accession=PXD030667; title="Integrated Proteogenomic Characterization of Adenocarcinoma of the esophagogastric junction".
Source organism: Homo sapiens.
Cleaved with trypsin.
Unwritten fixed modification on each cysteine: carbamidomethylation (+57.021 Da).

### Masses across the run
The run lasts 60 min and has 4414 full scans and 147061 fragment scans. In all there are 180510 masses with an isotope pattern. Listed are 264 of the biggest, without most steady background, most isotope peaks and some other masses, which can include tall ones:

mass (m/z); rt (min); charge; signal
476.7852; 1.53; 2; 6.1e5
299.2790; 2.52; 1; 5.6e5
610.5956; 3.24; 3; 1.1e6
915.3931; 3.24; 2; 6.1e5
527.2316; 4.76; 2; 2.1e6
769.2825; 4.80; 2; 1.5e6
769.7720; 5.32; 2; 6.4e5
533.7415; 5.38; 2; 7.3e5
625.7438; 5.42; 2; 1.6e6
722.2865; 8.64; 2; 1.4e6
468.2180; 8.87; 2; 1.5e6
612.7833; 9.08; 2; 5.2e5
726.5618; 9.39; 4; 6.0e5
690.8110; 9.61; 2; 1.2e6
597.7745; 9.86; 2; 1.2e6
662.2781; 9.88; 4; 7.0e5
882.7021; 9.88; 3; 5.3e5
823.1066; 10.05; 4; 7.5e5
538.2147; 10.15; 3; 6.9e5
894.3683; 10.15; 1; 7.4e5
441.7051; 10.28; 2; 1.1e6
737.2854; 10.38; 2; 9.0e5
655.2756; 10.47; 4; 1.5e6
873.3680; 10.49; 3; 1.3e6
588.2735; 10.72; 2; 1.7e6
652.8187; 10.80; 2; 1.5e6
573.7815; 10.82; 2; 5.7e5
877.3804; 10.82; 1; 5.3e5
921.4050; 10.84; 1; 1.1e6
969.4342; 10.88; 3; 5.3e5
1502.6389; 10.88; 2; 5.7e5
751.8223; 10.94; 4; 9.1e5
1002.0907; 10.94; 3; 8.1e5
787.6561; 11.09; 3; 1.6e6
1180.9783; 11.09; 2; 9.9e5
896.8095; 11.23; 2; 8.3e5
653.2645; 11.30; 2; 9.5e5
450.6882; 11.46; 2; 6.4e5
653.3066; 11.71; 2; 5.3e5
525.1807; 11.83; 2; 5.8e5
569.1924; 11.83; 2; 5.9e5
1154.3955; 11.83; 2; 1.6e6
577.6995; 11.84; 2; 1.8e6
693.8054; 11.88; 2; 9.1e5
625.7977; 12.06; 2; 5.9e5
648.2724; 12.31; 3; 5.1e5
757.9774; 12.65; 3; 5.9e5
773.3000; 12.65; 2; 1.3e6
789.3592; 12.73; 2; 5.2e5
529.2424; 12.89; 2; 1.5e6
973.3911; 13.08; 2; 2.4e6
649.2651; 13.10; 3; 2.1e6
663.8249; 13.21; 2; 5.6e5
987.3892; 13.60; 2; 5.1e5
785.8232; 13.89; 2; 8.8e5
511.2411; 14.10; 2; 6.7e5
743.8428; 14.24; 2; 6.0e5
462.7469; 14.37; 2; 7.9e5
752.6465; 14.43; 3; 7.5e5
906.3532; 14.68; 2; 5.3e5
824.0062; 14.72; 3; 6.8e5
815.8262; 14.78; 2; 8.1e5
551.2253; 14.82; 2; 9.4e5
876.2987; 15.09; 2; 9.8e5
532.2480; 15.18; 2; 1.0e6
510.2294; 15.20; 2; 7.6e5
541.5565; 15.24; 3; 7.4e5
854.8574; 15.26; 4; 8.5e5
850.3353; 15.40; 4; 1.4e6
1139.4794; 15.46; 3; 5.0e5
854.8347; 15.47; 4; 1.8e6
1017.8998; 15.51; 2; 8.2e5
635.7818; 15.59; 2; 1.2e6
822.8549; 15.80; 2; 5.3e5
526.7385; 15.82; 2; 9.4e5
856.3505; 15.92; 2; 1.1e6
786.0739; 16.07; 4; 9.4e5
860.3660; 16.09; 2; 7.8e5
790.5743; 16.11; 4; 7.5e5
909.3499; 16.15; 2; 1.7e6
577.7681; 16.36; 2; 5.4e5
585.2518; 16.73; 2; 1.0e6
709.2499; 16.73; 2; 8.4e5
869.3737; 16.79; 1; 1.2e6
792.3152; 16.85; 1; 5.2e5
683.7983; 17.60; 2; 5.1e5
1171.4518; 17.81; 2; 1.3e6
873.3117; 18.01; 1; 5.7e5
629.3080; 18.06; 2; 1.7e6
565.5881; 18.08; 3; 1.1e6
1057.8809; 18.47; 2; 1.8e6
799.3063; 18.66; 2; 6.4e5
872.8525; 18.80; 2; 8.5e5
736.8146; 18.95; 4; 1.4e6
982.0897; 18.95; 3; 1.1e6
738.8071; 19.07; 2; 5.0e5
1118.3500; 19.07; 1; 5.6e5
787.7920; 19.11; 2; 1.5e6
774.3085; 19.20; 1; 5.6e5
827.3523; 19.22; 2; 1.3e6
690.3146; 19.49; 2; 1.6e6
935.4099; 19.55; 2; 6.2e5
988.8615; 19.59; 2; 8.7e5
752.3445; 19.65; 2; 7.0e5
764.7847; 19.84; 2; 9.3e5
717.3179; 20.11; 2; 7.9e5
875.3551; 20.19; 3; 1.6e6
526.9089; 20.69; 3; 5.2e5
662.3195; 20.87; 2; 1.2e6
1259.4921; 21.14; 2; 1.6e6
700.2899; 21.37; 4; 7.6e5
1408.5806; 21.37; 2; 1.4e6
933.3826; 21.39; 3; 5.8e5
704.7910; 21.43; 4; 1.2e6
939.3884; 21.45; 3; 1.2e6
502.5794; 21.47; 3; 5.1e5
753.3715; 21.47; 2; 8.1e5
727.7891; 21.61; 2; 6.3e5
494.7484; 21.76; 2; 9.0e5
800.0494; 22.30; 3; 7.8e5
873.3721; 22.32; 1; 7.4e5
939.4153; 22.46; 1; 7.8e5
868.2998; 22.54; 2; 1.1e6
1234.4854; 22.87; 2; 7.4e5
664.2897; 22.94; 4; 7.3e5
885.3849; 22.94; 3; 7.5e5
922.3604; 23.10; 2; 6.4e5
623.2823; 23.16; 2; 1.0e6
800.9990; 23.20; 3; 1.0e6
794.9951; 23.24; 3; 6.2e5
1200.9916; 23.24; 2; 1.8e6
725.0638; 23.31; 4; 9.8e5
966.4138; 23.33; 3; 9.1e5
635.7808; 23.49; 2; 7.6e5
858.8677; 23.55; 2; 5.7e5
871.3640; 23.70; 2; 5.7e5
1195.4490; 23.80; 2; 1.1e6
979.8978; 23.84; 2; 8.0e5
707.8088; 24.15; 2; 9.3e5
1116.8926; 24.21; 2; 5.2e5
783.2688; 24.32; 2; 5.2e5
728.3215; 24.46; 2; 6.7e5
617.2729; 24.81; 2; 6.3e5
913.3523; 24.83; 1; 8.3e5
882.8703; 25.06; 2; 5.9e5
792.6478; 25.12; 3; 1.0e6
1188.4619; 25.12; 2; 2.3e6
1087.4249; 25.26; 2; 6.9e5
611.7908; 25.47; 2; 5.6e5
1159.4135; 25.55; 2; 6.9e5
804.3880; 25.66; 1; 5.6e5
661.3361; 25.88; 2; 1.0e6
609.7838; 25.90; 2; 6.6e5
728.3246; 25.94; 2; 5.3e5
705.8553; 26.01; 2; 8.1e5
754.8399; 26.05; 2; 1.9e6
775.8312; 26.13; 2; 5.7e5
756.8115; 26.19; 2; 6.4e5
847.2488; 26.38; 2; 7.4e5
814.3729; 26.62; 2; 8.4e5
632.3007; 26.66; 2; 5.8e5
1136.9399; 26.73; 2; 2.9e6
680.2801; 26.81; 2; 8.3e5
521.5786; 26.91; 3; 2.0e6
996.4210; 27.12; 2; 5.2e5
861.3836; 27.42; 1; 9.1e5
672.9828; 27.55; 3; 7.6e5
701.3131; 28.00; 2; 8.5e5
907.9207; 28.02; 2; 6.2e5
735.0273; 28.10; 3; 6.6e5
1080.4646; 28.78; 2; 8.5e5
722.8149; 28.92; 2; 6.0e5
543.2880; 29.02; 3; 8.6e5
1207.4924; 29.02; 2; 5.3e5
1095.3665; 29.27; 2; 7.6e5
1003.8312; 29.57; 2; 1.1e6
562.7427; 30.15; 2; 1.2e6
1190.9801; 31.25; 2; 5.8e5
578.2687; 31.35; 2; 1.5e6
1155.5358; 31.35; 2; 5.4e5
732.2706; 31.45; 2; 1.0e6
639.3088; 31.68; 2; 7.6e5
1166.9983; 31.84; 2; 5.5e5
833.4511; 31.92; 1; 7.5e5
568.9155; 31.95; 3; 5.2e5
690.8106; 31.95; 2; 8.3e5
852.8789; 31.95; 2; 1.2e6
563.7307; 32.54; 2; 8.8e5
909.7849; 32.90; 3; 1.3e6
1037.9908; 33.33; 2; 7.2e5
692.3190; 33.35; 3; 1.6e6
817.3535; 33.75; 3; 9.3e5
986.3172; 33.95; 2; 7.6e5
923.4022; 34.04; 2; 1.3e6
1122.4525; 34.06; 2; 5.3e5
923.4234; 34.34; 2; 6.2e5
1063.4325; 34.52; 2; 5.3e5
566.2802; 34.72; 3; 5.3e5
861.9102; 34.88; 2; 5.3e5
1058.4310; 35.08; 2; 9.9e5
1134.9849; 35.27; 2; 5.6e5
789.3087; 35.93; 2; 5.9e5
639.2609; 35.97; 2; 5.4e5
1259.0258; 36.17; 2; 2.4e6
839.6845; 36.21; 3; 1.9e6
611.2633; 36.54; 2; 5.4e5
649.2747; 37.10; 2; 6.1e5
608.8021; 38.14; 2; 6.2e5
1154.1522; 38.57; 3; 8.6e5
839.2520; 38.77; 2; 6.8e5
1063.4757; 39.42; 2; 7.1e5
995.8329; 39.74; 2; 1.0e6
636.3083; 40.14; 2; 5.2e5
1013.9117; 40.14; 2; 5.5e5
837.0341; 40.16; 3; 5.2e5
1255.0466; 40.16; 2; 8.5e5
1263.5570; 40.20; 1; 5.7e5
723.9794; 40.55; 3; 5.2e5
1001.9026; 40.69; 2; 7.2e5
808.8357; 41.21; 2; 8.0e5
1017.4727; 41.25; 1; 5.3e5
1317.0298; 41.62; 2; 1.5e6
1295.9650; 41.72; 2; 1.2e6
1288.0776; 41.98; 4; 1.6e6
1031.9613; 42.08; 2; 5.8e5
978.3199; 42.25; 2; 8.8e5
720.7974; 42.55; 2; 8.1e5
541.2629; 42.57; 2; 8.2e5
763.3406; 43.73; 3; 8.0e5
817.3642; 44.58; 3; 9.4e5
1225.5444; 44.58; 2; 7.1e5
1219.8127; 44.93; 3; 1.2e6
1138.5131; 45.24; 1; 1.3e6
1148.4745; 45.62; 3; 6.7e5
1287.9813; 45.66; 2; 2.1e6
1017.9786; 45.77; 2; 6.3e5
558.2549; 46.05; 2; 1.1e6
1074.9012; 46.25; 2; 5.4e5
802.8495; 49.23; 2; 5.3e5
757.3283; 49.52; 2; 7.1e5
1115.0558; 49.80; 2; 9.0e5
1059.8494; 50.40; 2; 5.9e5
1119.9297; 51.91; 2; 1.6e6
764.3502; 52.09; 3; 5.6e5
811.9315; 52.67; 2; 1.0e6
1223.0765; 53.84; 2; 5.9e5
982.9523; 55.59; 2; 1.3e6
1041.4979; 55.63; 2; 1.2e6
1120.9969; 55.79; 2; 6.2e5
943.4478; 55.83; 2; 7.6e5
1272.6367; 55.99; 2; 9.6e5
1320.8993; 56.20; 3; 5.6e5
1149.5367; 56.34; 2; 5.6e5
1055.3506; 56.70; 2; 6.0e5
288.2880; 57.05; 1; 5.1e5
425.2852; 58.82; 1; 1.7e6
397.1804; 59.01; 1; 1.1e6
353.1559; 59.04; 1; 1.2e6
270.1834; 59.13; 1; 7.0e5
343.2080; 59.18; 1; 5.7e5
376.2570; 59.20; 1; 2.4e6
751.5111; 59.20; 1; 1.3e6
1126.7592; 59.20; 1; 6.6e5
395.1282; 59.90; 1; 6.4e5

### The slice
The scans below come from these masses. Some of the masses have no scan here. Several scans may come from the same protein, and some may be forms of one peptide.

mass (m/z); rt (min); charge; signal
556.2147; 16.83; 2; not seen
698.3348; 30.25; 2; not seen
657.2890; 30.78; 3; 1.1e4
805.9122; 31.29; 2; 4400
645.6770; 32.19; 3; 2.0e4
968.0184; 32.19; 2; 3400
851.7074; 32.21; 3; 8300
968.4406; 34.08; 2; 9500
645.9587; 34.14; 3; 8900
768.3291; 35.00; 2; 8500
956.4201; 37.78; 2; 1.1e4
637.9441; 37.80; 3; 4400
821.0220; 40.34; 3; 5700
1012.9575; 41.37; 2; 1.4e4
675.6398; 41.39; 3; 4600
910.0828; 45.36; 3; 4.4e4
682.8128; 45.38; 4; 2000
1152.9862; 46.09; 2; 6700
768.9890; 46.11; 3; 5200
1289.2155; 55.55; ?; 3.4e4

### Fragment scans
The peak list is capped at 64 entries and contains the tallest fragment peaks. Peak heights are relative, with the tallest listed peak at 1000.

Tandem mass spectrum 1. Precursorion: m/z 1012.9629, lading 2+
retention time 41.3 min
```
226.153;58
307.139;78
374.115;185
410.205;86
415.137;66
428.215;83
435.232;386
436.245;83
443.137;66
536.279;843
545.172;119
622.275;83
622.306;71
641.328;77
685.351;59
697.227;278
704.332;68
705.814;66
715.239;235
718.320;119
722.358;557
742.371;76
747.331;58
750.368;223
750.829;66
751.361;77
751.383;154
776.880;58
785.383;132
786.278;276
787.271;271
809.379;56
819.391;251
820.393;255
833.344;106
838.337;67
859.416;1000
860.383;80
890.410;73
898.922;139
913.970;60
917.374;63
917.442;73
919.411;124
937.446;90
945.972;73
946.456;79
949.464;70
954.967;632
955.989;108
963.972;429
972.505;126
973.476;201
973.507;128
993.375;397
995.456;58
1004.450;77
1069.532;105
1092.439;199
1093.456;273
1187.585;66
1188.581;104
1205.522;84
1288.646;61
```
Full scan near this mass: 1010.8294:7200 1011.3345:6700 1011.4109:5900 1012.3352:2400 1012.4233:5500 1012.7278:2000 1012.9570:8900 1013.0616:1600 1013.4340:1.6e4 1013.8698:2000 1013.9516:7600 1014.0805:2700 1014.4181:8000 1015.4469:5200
Fragment matches:
mz,ion
859.416,y6+
536.279,y4+
722.358,y5+
963.972,prec-H3PO4++
435.232,y3+
750.368,y12++
973.507,y7+ 13C
972.505,y7+
428.215,b5-H3PO4+
1004.450,prec-NH3++
838.337,b8+
1187.585,y9+
1288.646,y10+
Peptide: LGTSS(+79.97)PNTSQIHWTPYR
How sure: about even
Not ruled out: LGTS(+79.97)SPNTSQIHWTPYR, less likely; LGT(+79.97)SSPNTSQIHWTPYR, less likely
From: Vinexin (SORBS3, O60504)

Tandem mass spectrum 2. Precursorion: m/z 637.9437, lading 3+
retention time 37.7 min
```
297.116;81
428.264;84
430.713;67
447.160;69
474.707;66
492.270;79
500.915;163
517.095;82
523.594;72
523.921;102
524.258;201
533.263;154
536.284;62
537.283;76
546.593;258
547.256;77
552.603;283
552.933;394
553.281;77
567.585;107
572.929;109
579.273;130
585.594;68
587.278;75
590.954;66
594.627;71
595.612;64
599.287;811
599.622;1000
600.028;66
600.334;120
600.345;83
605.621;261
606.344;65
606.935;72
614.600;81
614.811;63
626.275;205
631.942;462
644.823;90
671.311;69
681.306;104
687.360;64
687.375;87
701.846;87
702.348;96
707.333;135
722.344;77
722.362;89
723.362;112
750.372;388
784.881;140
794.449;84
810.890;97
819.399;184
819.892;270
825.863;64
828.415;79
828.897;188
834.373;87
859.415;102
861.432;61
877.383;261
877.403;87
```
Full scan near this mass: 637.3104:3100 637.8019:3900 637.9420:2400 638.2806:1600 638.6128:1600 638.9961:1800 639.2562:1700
Fragment matches:
mz,ion
631.942,prec-H2O+++
750.372,y12++
877.383,y14++
784.881,y13-H3PO4++
859.415,y6+
702.348,y11++ 13C
644.823,y10++
722.362,y5+
701.846,y11++
536.284,y4+
Peptide: GTSS(+79.97)PNTSQIHWTPYR
How sure: more likely than not
From: Vinexin (SORBS3, O60504), if the peptide is right

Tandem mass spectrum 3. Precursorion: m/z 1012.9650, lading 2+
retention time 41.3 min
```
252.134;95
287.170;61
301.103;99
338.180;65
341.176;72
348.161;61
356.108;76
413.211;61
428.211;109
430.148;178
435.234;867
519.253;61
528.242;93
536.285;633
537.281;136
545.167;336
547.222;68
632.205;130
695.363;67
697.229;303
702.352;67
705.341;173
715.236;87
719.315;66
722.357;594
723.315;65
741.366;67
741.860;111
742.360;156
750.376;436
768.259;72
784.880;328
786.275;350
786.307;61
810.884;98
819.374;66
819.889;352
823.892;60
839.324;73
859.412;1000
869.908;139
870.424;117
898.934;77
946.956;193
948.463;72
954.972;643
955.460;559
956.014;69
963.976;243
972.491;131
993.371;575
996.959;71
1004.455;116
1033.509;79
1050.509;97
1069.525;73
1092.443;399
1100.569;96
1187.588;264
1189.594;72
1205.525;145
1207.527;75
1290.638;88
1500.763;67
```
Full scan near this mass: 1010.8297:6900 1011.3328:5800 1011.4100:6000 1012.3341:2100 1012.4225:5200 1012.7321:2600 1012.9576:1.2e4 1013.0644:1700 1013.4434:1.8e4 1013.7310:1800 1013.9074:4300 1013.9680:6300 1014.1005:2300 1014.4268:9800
Fragment matches:
mz,ion
859.412,y6+
435.234,y3+
536.285,y4+
722.357,y5+
955.460,b10-H3PO4+
750.376,y12++
784.880,y13-H3PO4++
1187.588,y9+
963.976,prec-H3PO4++
705.341,y5-NH3+
742.360,y12-NH3++ 13C
972.491,y7+
1004.455,prec-NH3++
741.860,y12-NH3++
428.211,b5-H3PO4+
1100.569,y8+
341.176,b4-H2O+
741.366,y12-H2O++
338.180,y2+
519.253,y4-NH3+
Peptide: LGTSS(+79.97)PNTSQIHWTPYR
How sure: more likely than not
Not ruled out: LGTSSPNT(+79.97)SQIHWTPYR, less likely
From: Vinexin (SORBS3, O60504)

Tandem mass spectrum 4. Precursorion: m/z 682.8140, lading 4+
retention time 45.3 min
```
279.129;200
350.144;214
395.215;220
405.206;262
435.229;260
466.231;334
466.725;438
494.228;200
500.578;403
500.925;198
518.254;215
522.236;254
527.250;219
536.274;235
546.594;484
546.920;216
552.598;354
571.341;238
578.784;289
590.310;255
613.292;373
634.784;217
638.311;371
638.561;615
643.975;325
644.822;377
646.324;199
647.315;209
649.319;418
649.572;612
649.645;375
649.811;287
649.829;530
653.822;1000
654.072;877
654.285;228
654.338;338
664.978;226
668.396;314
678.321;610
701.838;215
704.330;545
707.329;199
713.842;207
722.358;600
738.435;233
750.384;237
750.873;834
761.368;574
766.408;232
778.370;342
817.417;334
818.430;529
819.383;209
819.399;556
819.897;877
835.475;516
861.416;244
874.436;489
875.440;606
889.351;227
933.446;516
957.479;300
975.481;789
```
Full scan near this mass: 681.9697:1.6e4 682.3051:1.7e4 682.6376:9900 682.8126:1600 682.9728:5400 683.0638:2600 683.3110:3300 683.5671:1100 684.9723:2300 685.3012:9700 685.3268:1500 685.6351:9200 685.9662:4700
Fragment matches:
mz,ion
975.481,b10+
678.321,prec-H2O++++
722.358,y5+
704.330,b7+
874.436,b9+
500.578,y12+++
644.822,y10++
817.417,b8+
957.479,b10-H2O+
435.229,y3+
750.384,y12++
536.274,y4+
701.838,y11++
Peptide: GPSHPLDLGTSS(+79.97)PNTSQIHWTPYR
How sure: more likely than not
Not ruled out: GPSHPLDLGTS(+79.97)SPNTSQIHWTPYR, less likely
From: Vinexin (SORBS3, O60504)

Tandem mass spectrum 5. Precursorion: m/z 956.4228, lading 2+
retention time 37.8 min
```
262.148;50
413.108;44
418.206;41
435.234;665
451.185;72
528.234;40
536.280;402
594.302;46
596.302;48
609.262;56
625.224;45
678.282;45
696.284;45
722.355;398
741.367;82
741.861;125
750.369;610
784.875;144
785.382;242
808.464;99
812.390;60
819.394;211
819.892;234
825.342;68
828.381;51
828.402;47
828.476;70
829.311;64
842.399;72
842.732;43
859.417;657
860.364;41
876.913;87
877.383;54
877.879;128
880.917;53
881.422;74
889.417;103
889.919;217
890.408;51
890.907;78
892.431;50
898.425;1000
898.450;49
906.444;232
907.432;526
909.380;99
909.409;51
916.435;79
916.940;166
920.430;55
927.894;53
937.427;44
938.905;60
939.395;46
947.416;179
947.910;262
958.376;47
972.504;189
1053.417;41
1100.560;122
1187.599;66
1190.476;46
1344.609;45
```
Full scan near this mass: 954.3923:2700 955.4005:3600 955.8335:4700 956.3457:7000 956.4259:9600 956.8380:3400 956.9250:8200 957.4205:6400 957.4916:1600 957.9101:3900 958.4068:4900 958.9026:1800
Fragment matches:
mz,ion
435.234,y3+
859.417,y6+
750.369,y12++
907.432,prec-H3PO4++
536.280,y4+
722.355,y5+
947.910,prec-NH3++
785.382,y13-H3PO4++ 13C
972.504,y7+
947.416,prec-H2O++
784.875,y13-H3PO4++
741.861,y12-NH3++
1100.560,y8+
741.367,y12-H2O++
842.399,y6-NH3+
1187.599,y9+
877.383,y14++
927.894,y15++
828.402,y14-H3PO4++
1190.476,b11+
594.302,y9++
413.108,b4+
860.364,b15-H2O++
418.206,y3-NH3+
1053.417,b10+
Peptide: GTSS(+79.97)PNTSQIHWTPYR
How sure: highly likely
From: Vinexin (SORBS3, O60504)

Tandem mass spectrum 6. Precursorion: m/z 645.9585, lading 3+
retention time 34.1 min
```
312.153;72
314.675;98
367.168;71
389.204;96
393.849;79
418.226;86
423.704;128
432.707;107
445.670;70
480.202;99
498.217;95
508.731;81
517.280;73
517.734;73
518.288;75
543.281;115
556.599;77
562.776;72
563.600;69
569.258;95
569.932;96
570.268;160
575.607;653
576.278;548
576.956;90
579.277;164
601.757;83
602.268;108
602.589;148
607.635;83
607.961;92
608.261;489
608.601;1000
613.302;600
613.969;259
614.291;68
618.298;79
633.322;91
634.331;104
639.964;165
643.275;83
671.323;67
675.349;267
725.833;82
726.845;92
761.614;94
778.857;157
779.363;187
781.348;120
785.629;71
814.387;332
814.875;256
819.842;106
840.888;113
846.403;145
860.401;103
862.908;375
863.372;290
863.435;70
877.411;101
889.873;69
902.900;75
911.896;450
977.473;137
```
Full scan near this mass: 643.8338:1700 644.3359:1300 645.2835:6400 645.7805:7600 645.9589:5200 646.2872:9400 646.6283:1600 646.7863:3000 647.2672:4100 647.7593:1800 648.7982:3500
Fragment matches:
mz,ion
613.302,prec-H3PO4+++
911.896,y15++
862.908,y15-H3PO4++
814.387,y14-H3PO4++
863.372,y14++
675.349,y6-H3PO4+
779.363,y13-H3PO4++ 13C
639.964,prec-H2O+++
778.857,y13-H3PO4++
846.403,b8-NH3+
977.473,b9+
423.704,b8-NH3++
634.331,b6+
480.202,y7++
902.900,y15-H2O++
517.280,y4-H2O+
367.168,QHT internal
863.435,b8+
671.323,y11-H3PO4++
Peptide: IPASQHTQNWS(+79.97)ATWTK
How sure: about even
Not ruled out: IPASQHTQNWSAT(+79.97)WTK, less likely; IPASQHTQNWSATWT(+79.97)K, less likely
From: Vinexin (SORBS3, O60504)

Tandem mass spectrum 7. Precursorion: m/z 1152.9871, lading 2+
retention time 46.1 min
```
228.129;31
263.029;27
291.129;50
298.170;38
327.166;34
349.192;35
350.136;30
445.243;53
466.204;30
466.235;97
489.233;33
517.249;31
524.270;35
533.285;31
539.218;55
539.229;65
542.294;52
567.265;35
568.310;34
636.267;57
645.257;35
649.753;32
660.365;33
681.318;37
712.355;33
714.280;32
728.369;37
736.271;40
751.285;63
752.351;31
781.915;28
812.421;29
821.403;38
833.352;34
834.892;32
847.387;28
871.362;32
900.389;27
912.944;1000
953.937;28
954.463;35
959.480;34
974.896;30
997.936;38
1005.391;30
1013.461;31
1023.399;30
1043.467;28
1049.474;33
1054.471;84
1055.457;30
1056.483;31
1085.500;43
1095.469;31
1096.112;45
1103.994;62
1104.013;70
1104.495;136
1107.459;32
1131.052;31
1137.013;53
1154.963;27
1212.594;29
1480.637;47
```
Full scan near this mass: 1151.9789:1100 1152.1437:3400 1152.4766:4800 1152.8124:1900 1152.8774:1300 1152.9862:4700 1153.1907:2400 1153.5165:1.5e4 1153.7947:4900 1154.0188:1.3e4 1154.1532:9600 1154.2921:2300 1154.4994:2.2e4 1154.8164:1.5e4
Fragment matches:
mz,ion
1104.495,prec-H3PO4++ 13C
751.285,b7+
1103.994,prec-H3PO4++
636.267,b6+
539.218,b5+
445.243,y5+
542.294,y6+
728.369,y7+
833.352,b14-H3PO4++
834.892,y15-H3PO4++
1095.469,y19++
Peptide: DASQHPDPAWYQT(+79.97)WPGPGSK
How sure: highly likely
From: Vinexin (SORBS3, O60504)

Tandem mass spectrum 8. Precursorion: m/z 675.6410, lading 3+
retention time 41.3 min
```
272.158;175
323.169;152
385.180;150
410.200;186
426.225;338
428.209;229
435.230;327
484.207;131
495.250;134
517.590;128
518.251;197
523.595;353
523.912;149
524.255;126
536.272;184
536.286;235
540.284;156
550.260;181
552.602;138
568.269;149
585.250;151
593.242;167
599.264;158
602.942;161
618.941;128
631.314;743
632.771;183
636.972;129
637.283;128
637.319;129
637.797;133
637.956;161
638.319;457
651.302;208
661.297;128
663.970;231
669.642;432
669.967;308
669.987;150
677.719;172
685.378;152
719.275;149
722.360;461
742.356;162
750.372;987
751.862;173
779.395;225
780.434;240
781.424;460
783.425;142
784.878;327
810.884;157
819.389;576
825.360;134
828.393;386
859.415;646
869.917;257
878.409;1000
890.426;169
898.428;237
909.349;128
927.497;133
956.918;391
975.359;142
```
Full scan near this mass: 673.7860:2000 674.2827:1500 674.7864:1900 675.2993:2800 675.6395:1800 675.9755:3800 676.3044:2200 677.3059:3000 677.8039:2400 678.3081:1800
Compared with scan 5, the neutral mass is about 113.07 Da heavier. Shared peaks include scan 5's y3+, y4+, y5+, y6+ and y12++.
Fragment matches:
mz,ion
750.372,y12++
859.415,y6+
722.360,y5+
669.642,prec-H2O+++
828.393,y14-H3PO4++
435.230,y3+
784.878,y13-H3PO4++
669.967,prec-NH3+++
536.286,y4+
428.209,b5-H3PO4+
272.158,b3+
719.275,b7-H2O+
825.360,y13-NH3++
618.941,y15+++
Peptide: LGTSS(+79.97)PNTSQIHWTPYR
How sure: highly likely
From: Vinexin (SORBS3, O60504)

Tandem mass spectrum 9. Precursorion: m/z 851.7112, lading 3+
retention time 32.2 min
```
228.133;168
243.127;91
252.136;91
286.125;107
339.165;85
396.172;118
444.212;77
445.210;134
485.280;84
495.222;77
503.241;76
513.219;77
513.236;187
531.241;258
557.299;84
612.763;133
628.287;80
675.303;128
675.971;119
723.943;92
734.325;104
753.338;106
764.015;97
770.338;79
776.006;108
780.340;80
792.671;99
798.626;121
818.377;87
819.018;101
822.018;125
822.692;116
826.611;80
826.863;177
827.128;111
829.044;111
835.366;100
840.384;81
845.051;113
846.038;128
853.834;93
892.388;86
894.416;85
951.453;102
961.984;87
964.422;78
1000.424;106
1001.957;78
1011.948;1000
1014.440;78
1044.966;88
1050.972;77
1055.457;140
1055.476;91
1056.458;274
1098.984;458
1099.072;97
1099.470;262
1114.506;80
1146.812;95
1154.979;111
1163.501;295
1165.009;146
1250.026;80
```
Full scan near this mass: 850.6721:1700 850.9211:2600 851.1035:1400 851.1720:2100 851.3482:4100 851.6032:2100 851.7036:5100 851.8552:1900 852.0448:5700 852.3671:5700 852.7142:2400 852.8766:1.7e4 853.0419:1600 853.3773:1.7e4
Fragment matches:
mz,ion
1011.948,y18++
1098.984,y20++
1163.501,y21++
531.241,b6+
513.236,b6-H2O+
228.133,b3+
612.763,y10++
846.038,prec-NH3+++
1154.979,y21-NH3++
776.006,y21+++
1055.476,y19++
892.388,y15++
339.165,b4-H2O+
557.299,y5+
628.287,b7+
1114.506,y21-H3PO4++
444.212,b5+
Peptide: AGVESSPAADTTELSPCRS(+79.97)PSTPR
How sure: about even
Not ruled out: AGVESSPAADTTELS(+79.97)PCRSPSTPR, about even
From: Ras-specific guanine nucleotide-releasing factor 2 (RASGRF2, O14827)

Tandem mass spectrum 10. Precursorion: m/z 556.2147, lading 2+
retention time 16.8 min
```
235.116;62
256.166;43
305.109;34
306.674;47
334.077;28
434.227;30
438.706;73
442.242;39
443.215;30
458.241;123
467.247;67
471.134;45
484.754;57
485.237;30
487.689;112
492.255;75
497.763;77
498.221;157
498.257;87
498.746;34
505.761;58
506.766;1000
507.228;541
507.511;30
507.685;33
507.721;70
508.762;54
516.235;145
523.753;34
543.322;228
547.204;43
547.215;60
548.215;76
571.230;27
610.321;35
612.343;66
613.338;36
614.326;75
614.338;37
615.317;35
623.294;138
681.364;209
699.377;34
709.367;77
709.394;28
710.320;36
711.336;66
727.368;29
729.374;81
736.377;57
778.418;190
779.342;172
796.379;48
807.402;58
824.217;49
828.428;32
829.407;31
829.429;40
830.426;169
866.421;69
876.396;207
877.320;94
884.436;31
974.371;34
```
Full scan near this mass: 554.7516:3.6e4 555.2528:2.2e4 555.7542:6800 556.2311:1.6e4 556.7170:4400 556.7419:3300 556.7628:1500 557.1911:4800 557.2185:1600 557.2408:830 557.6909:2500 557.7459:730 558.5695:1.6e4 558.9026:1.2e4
Fragment matches:
mz,ion
507.228,prec-H3PO4++
543.322,y5+
876.396,y8-H3PO4+
779.342,y7-H3PO4+
487.689,y8++
877.320,y7+
438.706,y8-H3PO4++
612.343,y6-H3PO4+
235.116,b2+
547.215,prec-H2O++
306.674,y6-H3PO4++
471.134,b4-H3PO4+
710.320,y6+
974.371,y8+
Peptide: HPS(+79.97)S(+79.97)PSALR
How sure: almost certain
From: Vinexin (SORBS3, O60504)

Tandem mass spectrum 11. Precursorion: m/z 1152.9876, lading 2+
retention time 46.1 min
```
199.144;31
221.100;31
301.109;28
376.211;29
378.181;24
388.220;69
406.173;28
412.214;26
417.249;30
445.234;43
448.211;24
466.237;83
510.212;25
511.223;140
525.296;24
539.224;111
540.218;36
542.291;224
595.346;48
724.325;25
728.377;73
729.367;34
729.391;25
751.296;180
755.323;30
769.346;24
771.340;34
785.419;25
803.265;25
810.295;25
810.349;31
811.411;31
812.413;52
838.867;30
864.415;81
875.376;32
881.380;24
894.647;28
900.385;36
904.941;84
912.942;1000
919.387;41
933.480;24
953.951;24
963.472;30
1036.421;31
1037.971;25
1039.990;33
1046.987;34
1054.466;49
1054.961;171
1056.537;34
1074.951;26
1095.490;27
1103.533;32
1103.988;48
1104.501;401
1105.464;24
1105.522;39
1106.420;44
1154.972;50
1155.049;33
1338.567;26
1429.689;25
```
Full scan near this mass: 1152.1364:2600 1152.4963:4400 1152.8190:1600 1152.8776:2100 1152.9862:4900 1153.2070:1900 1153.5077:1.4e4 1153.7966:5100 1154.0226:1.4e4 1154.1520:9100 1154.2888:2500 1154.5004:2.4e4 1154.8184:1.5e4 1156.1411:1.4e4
Same precursor as scan 7 and at about the same time. Recurring here: scan 7's b5+, b7+, y5+, y6+, y7+ and y19++.
Fragment matches:
mz,ion
542.291,y6+
751.296,b7+
511.223,a5+
539.224,b5+
728.377,y7+
388.220,y4+
1103.988,prec-H3PO4++
445.234,y5+
919.387,b9+
875.376,y15-NH3++
811.411,y8-H3PO4+
1036.421,b18++
1095.490,y19++
1105.464,b10+
Peptide: DASQHPDPAWYQT(+79.97)WPGPGSK
How sure: highly likely
From: Vinexin (SORBS3, O60504)

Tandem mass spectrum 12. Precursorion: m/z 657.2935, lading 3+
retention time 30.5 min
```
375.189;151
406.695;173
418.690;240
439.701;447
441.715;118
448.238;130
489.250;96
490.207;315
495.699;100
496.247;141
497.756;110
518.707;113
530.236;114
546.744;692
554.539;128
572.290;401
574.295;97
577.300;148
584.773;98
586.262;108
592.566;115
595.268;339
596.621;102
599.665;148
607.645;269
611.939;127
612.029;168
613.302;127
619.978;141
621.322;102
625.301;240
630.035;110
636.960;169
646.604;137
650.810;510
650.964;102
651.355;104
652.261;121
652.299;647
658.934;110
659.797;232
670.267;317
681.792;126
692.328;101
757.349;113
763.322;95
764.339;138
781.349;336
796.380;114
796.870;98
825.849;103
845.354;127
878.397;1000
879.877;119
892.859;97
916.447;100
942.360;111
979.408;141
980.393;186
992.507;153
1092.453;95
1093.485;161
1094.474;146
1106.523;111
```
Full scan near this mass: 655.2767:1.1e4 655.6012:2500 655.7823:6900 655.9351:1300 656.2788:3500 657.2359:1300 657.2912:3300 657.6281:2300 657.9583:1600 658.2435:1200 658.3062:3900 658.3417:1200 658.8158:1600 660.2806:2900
Fragment matches:
mz,ion
878.397,y7+
546.744,b9++
652.299,y5+
650.810,y11++
439.701,y7++
572.290,b5-H3PO4+
595.268,b10++
781.349,y6+
670.267,b5+
490.207,b8++
659.797,b11++
496.247,y8++
979.408,b8+
652.261,b5-H2O+
1106.523,y9+
497.756,b9-H3PO4++
586.262,b10-H2O++
692.328,y12-H3PO4++
489.250,b4+
Peptide: THLHT(+79.97)PPDLPEGYEQR
How sure: highly likely
Not ruled out: T(+79.97)HLHTPPDLPEGYEQR, less likely
From: E3 ubiquitin-protein ligase SMURF2 (SMURF2, Q9HAU4)

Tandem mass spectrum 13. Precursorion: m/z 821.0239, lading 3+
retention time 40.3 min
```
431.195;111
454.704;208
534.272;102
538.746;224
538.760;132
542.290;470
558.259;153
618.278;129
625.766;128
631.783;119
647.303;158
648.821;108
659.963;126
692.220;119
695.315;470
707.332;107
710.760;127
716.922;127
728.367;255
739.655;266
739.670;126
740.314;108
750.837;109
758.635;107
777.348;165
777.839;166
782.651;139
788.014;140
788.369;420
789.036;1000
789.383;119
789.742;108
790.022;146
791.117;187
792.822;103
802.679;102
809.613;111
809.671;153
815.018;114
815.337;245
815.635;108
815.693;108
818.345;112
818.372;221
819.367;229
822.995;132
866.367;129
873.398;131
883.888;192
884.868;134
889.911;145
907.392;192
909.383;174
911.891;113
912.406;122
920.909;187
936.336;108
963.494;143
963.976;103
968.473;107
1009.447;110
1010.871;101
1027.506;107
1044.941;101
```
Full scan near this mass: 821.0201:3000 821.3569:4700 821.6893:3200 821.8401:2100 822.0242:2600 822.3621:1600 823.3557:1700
Against scan 11, this peptide measures about 156.09 Da heavier. Shared peaks include scan 11's y6+ and y7+. Moved by the same mass: scan 11's b5+ to 695.315 (b6+ here), b7+ to 907.392 (b8+ here).
Fragment matches:
mz,ion
542.290,y6+
695.315,b6+
788.369,prec-H3PO4+++
728.367,y7+
815.337,prec-NH3+++
818.372,b14-H3PO4++
883.888,y15++
907.392,b8+
909.383,y8+
777.839,y13++
558.259,b5+
815.018,prec-H2O+++
Peptide: RDASQHPDPAWYQT(+79.97)WPGPGSK
How sure: more likely than not
Not ruled out: RDASQHPDPAWY(+79.97)QTWPGPGSK, less likely
From: Vinexin (SORBS3, O60504)

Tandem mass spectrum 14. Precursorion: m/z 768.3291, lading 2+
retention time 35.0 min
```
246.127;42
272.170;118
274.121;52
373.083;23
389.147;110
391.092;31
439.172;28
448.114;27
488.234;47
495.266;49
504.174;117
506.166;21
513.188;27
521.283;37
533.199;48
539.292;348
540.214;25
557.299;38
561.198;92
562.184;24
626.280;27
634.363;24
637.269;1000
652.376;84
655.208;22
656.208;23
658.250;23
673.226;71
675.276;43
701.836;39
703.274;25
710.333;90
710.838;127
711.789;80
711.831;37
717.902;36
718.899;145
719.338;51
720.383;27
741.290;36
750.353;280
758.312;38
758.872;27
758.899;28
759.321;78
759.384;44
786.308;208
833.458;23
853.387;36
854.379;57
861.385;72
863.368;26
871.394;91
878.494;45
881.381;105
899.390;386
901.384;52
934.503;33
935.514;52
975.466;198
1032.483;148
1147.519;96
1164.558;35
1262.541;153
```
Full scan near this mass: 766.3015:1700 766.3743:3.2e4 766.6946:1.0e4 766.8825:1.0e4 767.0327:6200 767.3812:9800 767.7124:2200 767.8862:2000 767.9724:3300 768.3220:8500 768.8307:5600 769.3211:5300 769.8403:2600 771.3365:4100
Fragment matches:
mz,ion
637.269,y5+
899.390,b8+
539.292,y5-H3PO4+
750.353,y6+
786.308,b7+
975.466,y8+
1262.541,y11+
1032.483,y9+
272.170,y2+
504.174,b4+
389.147,b3+
881.381,b8-H2O+
1147.519,y10+
561.198,b5+
871.394,a8+
652.376,y6-H3PO4+
711.789,y12++
759.321,prec-H2O++
861.385,y7-NH3+
274.121,b2+
719.338,prec-H3PO4++
533.199,a5+
488.234,y8++
246.127,a2+
758.312,a7+
1164.558,y11-H3PO4+
934.503,y9-H3PO4+
391.092,CDD internal
439.172,y3+
448.114,CDDG internal
703.274,y12-NH3++
540.214,y4+
658.250,b6+
Peptide: LCDDGPQLPTS(+79.97)PR
How sure: highly likely
From: Vinexin (SORBS3, O60504)

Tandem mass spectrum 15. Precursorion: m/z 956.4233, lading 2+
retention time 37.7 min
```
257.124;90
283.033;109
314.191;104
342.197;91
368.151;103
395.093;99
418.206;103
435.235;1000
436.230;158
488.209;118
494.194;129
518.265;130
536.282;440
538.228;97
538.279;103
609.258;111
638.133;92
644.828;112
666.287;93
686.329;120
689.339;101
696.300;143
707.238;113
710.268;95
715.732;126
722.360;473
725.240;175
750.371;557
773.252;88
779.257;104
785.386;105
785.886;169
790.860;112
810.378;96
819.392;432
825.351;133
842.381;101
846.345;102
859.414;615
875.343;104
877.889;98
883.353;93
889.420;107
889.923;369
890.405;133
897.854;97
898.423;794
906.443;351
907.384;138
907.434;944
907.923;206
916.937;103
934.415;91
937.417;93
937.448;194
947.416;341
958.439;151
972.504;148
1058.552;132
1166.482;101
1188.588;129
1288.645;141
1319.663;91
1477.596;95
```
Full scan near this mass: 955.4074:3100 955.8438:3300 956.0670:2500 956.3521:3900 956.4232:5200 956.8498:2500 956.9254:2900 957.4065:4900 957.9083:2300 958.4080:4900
The same precursor as scan 5 and at about the same time. The peaks in common include scan 5's y3+, y4+, y5+, y6+, y7+ and y12++.
Fragment matches:
mz,ion
435.235,y3+
907.434,prec-H3PO4++
859.414,y6+
750.371,y12++
722.360,y5+
536.282,y4+
947.416,prec-H2O++
725.240,b7+
972.504,y7+
1288.645,y10+
825.351,y13-NH3++
518.265,y4-H2O+
707.238,b7-H2O+
644.828,y10++
418.206,y3-NH3+
538.279,IHWT internal
842.381,y6-NH3+
395.093,b4-H2O+
1477.596,b13+
Peptide: GTSS(+79.97)PNTSQIHWTPYR
How sure: more likely than not
Not ruled out: GT(+79.97)SSPNTSQIHWTPYR, less likely; GTS(+79.97)SPNTSQIHWTPYR, less likely
From: Vinexin (SORBS3, O60504)

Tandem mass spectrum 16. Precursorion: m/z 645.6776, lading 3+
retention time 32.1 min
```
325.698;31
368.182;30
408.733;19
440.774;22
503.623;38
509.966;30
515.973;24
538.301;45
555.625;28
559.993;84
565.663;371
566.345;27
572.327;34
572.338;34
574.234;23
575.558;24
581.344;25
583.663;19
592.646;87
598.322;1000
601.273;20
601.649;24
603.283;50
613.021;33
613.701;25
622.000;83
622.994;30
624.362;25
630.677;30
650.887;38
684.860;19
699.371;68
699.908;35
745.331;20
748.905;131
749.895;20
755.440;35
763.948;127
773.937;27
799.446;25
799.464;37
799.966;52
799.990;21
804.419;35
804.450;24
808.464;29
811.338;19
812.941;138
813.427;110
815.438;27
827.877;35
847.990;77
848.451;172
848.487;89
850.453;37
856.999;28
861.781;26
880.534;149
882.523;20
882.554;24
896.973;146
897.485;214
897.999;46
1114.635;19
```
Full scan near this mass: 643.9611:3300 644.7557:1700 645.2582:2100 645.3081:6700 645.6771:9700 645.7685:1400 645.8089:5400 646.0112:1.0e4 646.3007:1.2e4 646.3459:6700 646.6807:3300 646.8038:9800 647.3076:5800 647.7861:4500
Fragment matches:
mz,ion
598.322,y16+++
848.451,y15++
880.534,y8+
896.973,y16++
812.941,y14++
748.905,y13++
763.948,y14-H3PO4++
848.487,y16-H3PO4++ 13C
622.000,y17+++
847.990,y16-H3PO4++
699.371,y12++
799.966,y15-H3PO4++ 13C
538.301,b6+
799.464,y15-H3PO4++
699.908,y13-H3PO4++
804.419,y14-NH3++
572.338,y11-H3PO4++
613.021,prec-H3PO4+++
440.774,y8++
Peptide: AAPAQVRPPS(+79.97)PGNIRPVK
How sure: highly likely
From: Ensconsin (MAP7, Q14244)

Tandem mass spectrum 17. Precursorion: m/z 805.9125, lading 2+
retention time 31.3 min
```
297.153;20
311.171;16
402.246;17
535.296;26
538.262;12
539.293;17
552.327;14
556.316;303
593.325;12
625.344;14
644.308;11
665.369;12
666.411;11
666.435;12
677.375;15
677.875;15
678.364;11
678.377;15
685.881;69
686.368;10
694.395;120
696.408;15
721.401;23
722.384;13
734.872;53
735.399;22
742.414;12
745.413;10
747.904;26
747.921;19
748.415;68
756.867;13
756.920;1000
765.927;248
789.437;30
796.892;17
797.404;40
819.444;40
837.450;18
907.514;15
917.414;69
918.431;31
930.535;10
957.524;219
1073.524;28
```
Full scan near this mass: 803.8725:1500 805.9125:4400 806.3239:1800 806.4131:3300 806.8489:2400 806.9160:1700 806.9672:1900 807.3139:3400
Fragment matches:
mz,ion
756.920,prec-H3PO4++
556.316,y5+
957.524,b10-H3PO4+
694.395,b7+
917.414,y8+
685.881,y13-H3PO4++
734.872,y13++
797.404,prec-NH3++
819.444,y8-H3PO4+
1073.524,y9+
721.401,y14-H3PO4++
297.153,PAQ internal
539.293,y5-NH3+
796.892,prec-H2O++
402.246,y3+
311.171,b4+
677.375,b7-NH3+
625.344,y6-H3PO4+
552.327,PAQVR internal
722.384,y7-H3PO4+
Peptide: AAPAQVRPPS(+79.97)PGNIR
How sure: almost certain
From: Ensconsin (MAP7, Q14244)

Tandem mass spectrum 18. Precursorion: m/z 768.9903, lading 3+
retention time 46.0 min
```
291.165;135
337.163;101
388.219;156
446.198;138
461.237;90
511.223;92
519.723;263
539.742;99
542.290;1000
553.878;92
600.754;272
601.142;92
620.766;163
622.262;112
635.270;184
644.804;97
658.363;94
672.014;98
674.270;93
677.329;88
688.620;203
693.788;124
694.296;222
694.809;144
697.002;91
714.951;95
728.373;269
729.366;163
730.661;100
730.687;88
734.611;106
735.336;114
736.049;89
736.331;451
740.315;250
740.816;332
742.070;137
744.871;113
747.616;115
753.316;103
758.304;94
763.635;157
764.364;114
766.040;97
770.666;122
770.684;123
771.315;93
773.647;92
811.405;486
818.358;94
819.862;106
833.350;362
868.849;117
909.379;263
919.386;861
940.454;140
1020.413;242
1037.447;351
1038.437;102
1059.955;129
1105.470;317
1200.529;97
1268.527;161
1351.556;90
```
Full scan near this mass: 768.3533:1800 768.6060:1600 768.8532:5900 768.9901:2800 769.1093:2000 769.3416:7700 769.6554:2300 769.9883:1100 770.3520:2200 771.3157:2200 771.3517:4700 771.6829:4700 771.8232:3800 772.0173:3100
Same neutral mass as scan 11, at another charge and at about the same time. Recurring here: scan 11's b9+, b10+, y4+, y6+ and y7+.
Fragment matches:
mz,ion
542.290,y6+
919.386,b9+
811.405,y8-H3PO4+
736.331,prec-H3PO4+++
833.350,b14-H3PO4++
1037.447,y9+
740.816,b13-H3PO4++ 13C
1105.470,b10+
600.754,y10++
728.373,y7+
909.379,y8+
740.315,b13-H3PO4++
1020.413,y9-NH3+
1268.527,b11+
388.219,y4+
446.198,y8-H2O++
291.165,y3+
1059.955,y18++
693.788,y11++
644.804,y11-H3PO4++
1200.529,y10+
Peptide: DASQHPDPAWYQT(+79.97)WPGPGSK
How sure: highly likely
From: Vinexin (SORBS3, O60504)

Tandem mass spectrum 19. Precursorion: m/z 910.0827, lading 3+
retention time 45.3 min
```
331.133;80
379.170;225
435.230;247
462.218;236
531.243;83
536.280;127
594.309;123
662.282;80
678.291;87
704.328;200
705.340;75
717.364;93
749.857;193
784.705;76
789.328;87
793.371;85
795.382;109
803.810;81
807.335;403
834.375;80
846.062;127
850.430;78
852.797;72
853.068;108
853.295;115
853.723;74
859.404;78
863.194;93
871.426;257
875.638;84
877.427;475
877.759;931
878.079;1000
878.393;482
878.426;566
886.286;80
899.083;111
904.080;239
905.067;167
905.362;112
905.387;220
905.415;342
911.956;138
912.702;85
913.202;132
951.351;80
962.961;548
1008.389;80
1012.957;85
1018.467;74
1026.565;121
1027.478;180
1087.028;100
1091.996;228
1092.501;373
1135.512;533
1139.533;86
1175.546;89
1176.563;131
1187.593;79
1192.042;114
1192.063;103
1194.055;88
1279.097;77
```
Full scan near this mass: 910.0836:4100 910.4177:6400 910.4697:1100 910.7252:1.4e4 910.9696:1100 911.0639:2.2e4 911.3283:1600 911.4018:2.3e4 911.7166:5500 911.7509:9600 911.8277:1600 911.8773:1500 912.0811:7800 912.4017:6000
Fragment matches:
mz,ion
877.759,prec-H3PO4+++ 13C
877.427,prec-H3PO4+++
435.230,y3+
904.080,prec-H2O+++
379.170,b4+
704.328,b7+
536.280,y4+
594.309,y9++
1175.546,y20++
1012.957,y17++
1187.593,y9+
859.404,y6+
1279.097,y22-NH3++
705.340,y5-NH3+
Peptide: GPSHPLDLGTSS(+79.97)PNTSQIHWTPYR
How sure: about even
Not ruled out: GPSHPLDLGTS(+79.97)SPNTSQIHWTPYR, less likely; GPSHPLDLGTSSPNT(+79.97)SQIHWTPYR, less likely; GPSHPLDLGTSSPNTS(+79.97)QIHWTPYR, less likely
From: Vinexin (SORBS3, O60504)

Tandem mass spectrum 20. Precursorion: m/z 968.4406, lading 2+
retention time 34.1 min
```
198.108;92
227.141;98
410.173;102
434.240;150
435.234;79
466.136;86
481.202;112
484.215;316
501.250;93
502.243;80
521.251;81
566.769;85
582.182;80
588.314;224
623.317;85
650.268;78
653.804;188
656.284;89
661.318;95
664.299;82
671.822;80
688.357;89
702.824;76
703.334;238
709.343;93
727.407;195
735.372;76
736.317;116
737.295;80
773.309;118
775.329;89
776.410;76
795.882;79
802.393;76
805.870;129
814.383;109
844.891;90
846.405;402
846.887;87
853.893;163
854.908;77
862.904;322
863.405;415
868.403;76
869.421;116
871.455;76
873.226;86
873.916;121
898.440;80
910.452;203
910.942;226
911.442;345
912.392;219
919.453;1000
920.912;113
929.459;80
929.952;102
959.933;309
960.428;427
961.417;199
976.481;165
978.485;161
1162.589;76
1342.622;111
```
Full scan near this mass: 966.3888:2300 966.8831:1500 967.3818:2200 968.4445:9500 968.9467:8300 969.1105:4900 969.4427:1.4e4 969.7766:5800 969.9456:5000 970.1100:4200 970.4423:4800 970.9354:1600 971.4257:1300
Fragment matches:
mz,ion
919.453,prec-H3PO4++
960.428,prec-NH3++ 13C
863.405,y15-H3PO4++ 13C
846.405,b8-NH3+
862.904,y15-H3PO4++
959.933,prec-NH3++
588.314,y5-H3PO4+
434.240,y3+
773.309,y6+
814.383,y14-H3PO4++
661.318,b12++
775.329,y12-H2O++
521.251,PASQH internal
795.882,b14-H3PO4++
702.824,b13-H3PO4++
735.372,b7+
Peptide: IPASQHTQNWSAT(+79.97)WTK
How sure: more likely than not
Not ruled out: IPASQHTQNWS(+79.97)ATWTK, less likely; IPASQHTQNWSATWT(+79.97)K, less likely
From: Vinexin (SORBS3, O60504)

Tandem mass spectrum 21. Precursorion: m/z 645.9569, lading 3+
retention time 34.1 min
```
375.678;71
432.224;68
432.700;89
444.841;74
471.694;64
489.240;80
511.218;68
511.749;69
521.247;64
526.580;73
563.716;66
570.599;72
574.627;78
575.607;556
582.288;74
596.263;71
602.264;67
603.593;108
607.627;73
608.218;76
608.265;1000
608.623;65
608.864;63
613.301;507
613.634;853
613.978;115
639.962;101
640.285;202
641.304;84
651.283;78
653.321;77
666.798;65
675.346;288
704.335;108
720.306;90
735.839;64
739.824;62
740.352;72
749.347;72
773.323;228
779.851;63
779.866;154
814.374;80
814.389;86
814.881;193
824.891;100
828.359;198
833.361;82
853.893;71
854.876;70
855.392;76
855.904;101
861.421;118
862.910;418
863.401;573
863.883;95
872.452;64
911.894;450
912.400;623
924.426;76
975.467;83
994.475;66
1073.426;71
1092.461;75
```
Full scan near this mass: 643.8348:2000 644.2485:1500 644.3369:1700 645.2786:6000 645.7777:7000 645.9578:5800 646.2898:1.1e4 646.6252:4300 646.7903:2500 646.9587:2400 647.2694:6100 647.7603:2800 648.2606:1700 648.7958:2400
Fragment matches:
mz,ion
608.265,y15+++
613.634,prec-H3PO4+++ 13C
912.400,y15++ 13C
613.301,prec-H3PO4+++
911.894,y15++
862.910,y15-H3PO4++
675.346,y6-H3PO4+
773.323,y6+
640.285,prec-NH3+++
861.421,y7-H3PO4+
639.962,prec-H2O+++
720.306,y11++
814.389,y14-H3PO4++
975.467,y8-H3PO4+
489.240,b9++
582.288,b10++
1073.426,y8+
854.876,y14-NH3++
432.224,b8++
521.247,PASQH internal
471.694,y7-NH3++
Peptide: IPASQHTQNWS(+79.97)ATWTK
How sure: about even
Not ruled out: IPASQHTQNWSAT(+79.97)WTK, less likely; IPASQHTQNWSATWT(+79.97)K, less likely
From: Vinexin (SORBS3, O60504)

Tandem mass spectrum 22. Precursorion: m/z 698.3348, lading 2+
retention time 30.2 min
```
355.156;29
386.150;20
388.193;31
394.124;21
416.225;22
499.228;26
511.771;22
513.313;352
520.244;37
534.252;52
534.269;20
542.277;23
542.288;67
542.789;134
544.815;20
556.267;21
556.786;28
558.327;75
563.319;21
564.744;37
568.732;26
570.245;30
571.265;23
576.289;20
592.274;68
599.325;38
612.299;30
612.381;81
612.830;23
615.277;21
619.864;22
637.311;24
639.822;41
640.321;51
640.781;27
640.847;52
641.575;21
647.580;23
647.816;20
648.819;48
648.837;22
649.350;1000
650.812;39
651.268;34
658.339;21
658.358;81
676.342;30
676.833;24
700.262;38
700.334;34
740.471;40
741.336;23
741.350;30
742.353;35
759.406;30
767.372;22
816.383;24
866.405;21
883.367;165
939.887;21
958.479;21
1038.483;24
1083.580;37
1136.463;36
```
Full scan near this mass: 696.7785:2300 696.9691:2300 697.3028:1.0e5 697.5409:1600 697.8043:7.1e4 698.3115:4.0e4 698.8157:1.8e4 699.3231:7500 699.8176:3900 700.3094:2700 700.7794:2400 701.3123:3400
Fragment matches:
mz,ion
649.350,prec-H3PO4++
513.313,y4+
883.367,b7+
612.381,y5+
542.288,y9-H3PO4++
534.252,y8++
740.471,y6+
647.816,y10++
Peptide: TLNS(+79.97)CKVPQIR
How sure: almost certain
From: Ras-specific guanine nucleotide-releasing factor 2 (RASGRF2, O14827)

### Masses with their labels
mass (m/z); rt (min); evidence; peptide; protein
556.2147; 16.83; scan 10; HPS(+79.97)S(+79.97)PSALR; SORBS3
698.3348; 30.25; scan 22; TLNS(+79.97)CKVPQIR; RASGRF2
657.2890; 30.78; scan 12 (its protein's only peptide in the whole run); THLHT(+79.97)PPDLPEGYEQR (site uncertain); SMURF2 (rests on one peptide)
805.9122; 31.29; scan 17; AAPAQVRPPS(+79.97)PGNIR; MAP7
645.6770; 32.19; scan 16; AAPAQVRPPS(+79.97)PGNIRPVK; MAP7
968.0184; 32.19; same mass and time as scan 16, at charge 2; AAPAQVRPPS(+79.97)PGNIRPVK; MAP7
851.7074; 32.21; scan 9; AGVESSPAADTTELSPCRS(+79.97)PSTPR (site uncertain); RASGRF2
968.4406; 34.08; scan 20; IPASQHTQNWSAT(+79.97)WTK (site uncertain); SORBS3
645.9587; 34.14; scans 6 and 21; IPASQHTQNWS(+79.97)ATWTK (site uncertain); SORBS3
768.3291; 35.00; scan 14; LCDDGPQLPTS(+79.97)PR; SORBS3
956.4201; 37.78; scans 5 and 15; GTSS(+79.97)PNTSQIHWTPYR; SORBS3
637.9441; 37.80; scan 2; GTSS(+79.97)PNTSQIHWTPYR (uncertain); SORBS3, if the peptide is right
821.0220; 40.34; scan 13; RDASQHPDPAWYQT(+79.97)WPGPGSK (site uncertain); SORBS3
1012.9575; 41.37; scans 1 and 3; LGTSS(+79.97)PNTSQIHWTPYR (site uncertain); SORBS3
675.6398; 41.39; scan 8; LGTSS(+79.97)PNTSQIHWTPYR; SORBS3
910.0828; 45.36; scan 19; GPSHPLDLGTSS(+79.97)PNTSQIHWTPYR (site uncertain); SORBS3
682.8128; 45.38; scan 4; GPSHPLDLGTSS(+79.97)PNTSQIHWTPYR (site uncertain); SORBS3
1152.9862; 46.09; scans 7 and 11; DASQHPDPAWYQT(+79.97)WPGPGSK; SORBS3
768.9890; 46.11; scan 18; DASQHPDPAWYQT(+79.97)WPGPGSK; SORBS3
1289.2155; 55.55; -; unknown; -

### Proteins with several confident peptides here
- Scans 1, 3, 4, 5, 6, 7, 8, 10, 11, 13, 14, 15, 18, 19, 20 and 21: 8 peptides of Vinexin (SORBS3, O60504). These scans cover residues 67-87, 94-109, 520-532, 542-550 and 595-618 of its 671 residues. Scan 2 may belong here too.
- Scans 9 and 22: 2 peptides of Ras-specific guanine nucleotide-releasing factor 2 (RASGRF2, O14827). These scans cover residues 630-640 and 834-857 of its 1237 residues.
- Scans 16 and 17: 2 peptides of Ensconsin (MAP7, Q14244). These scans cover residues 356-373 of its 749 residues.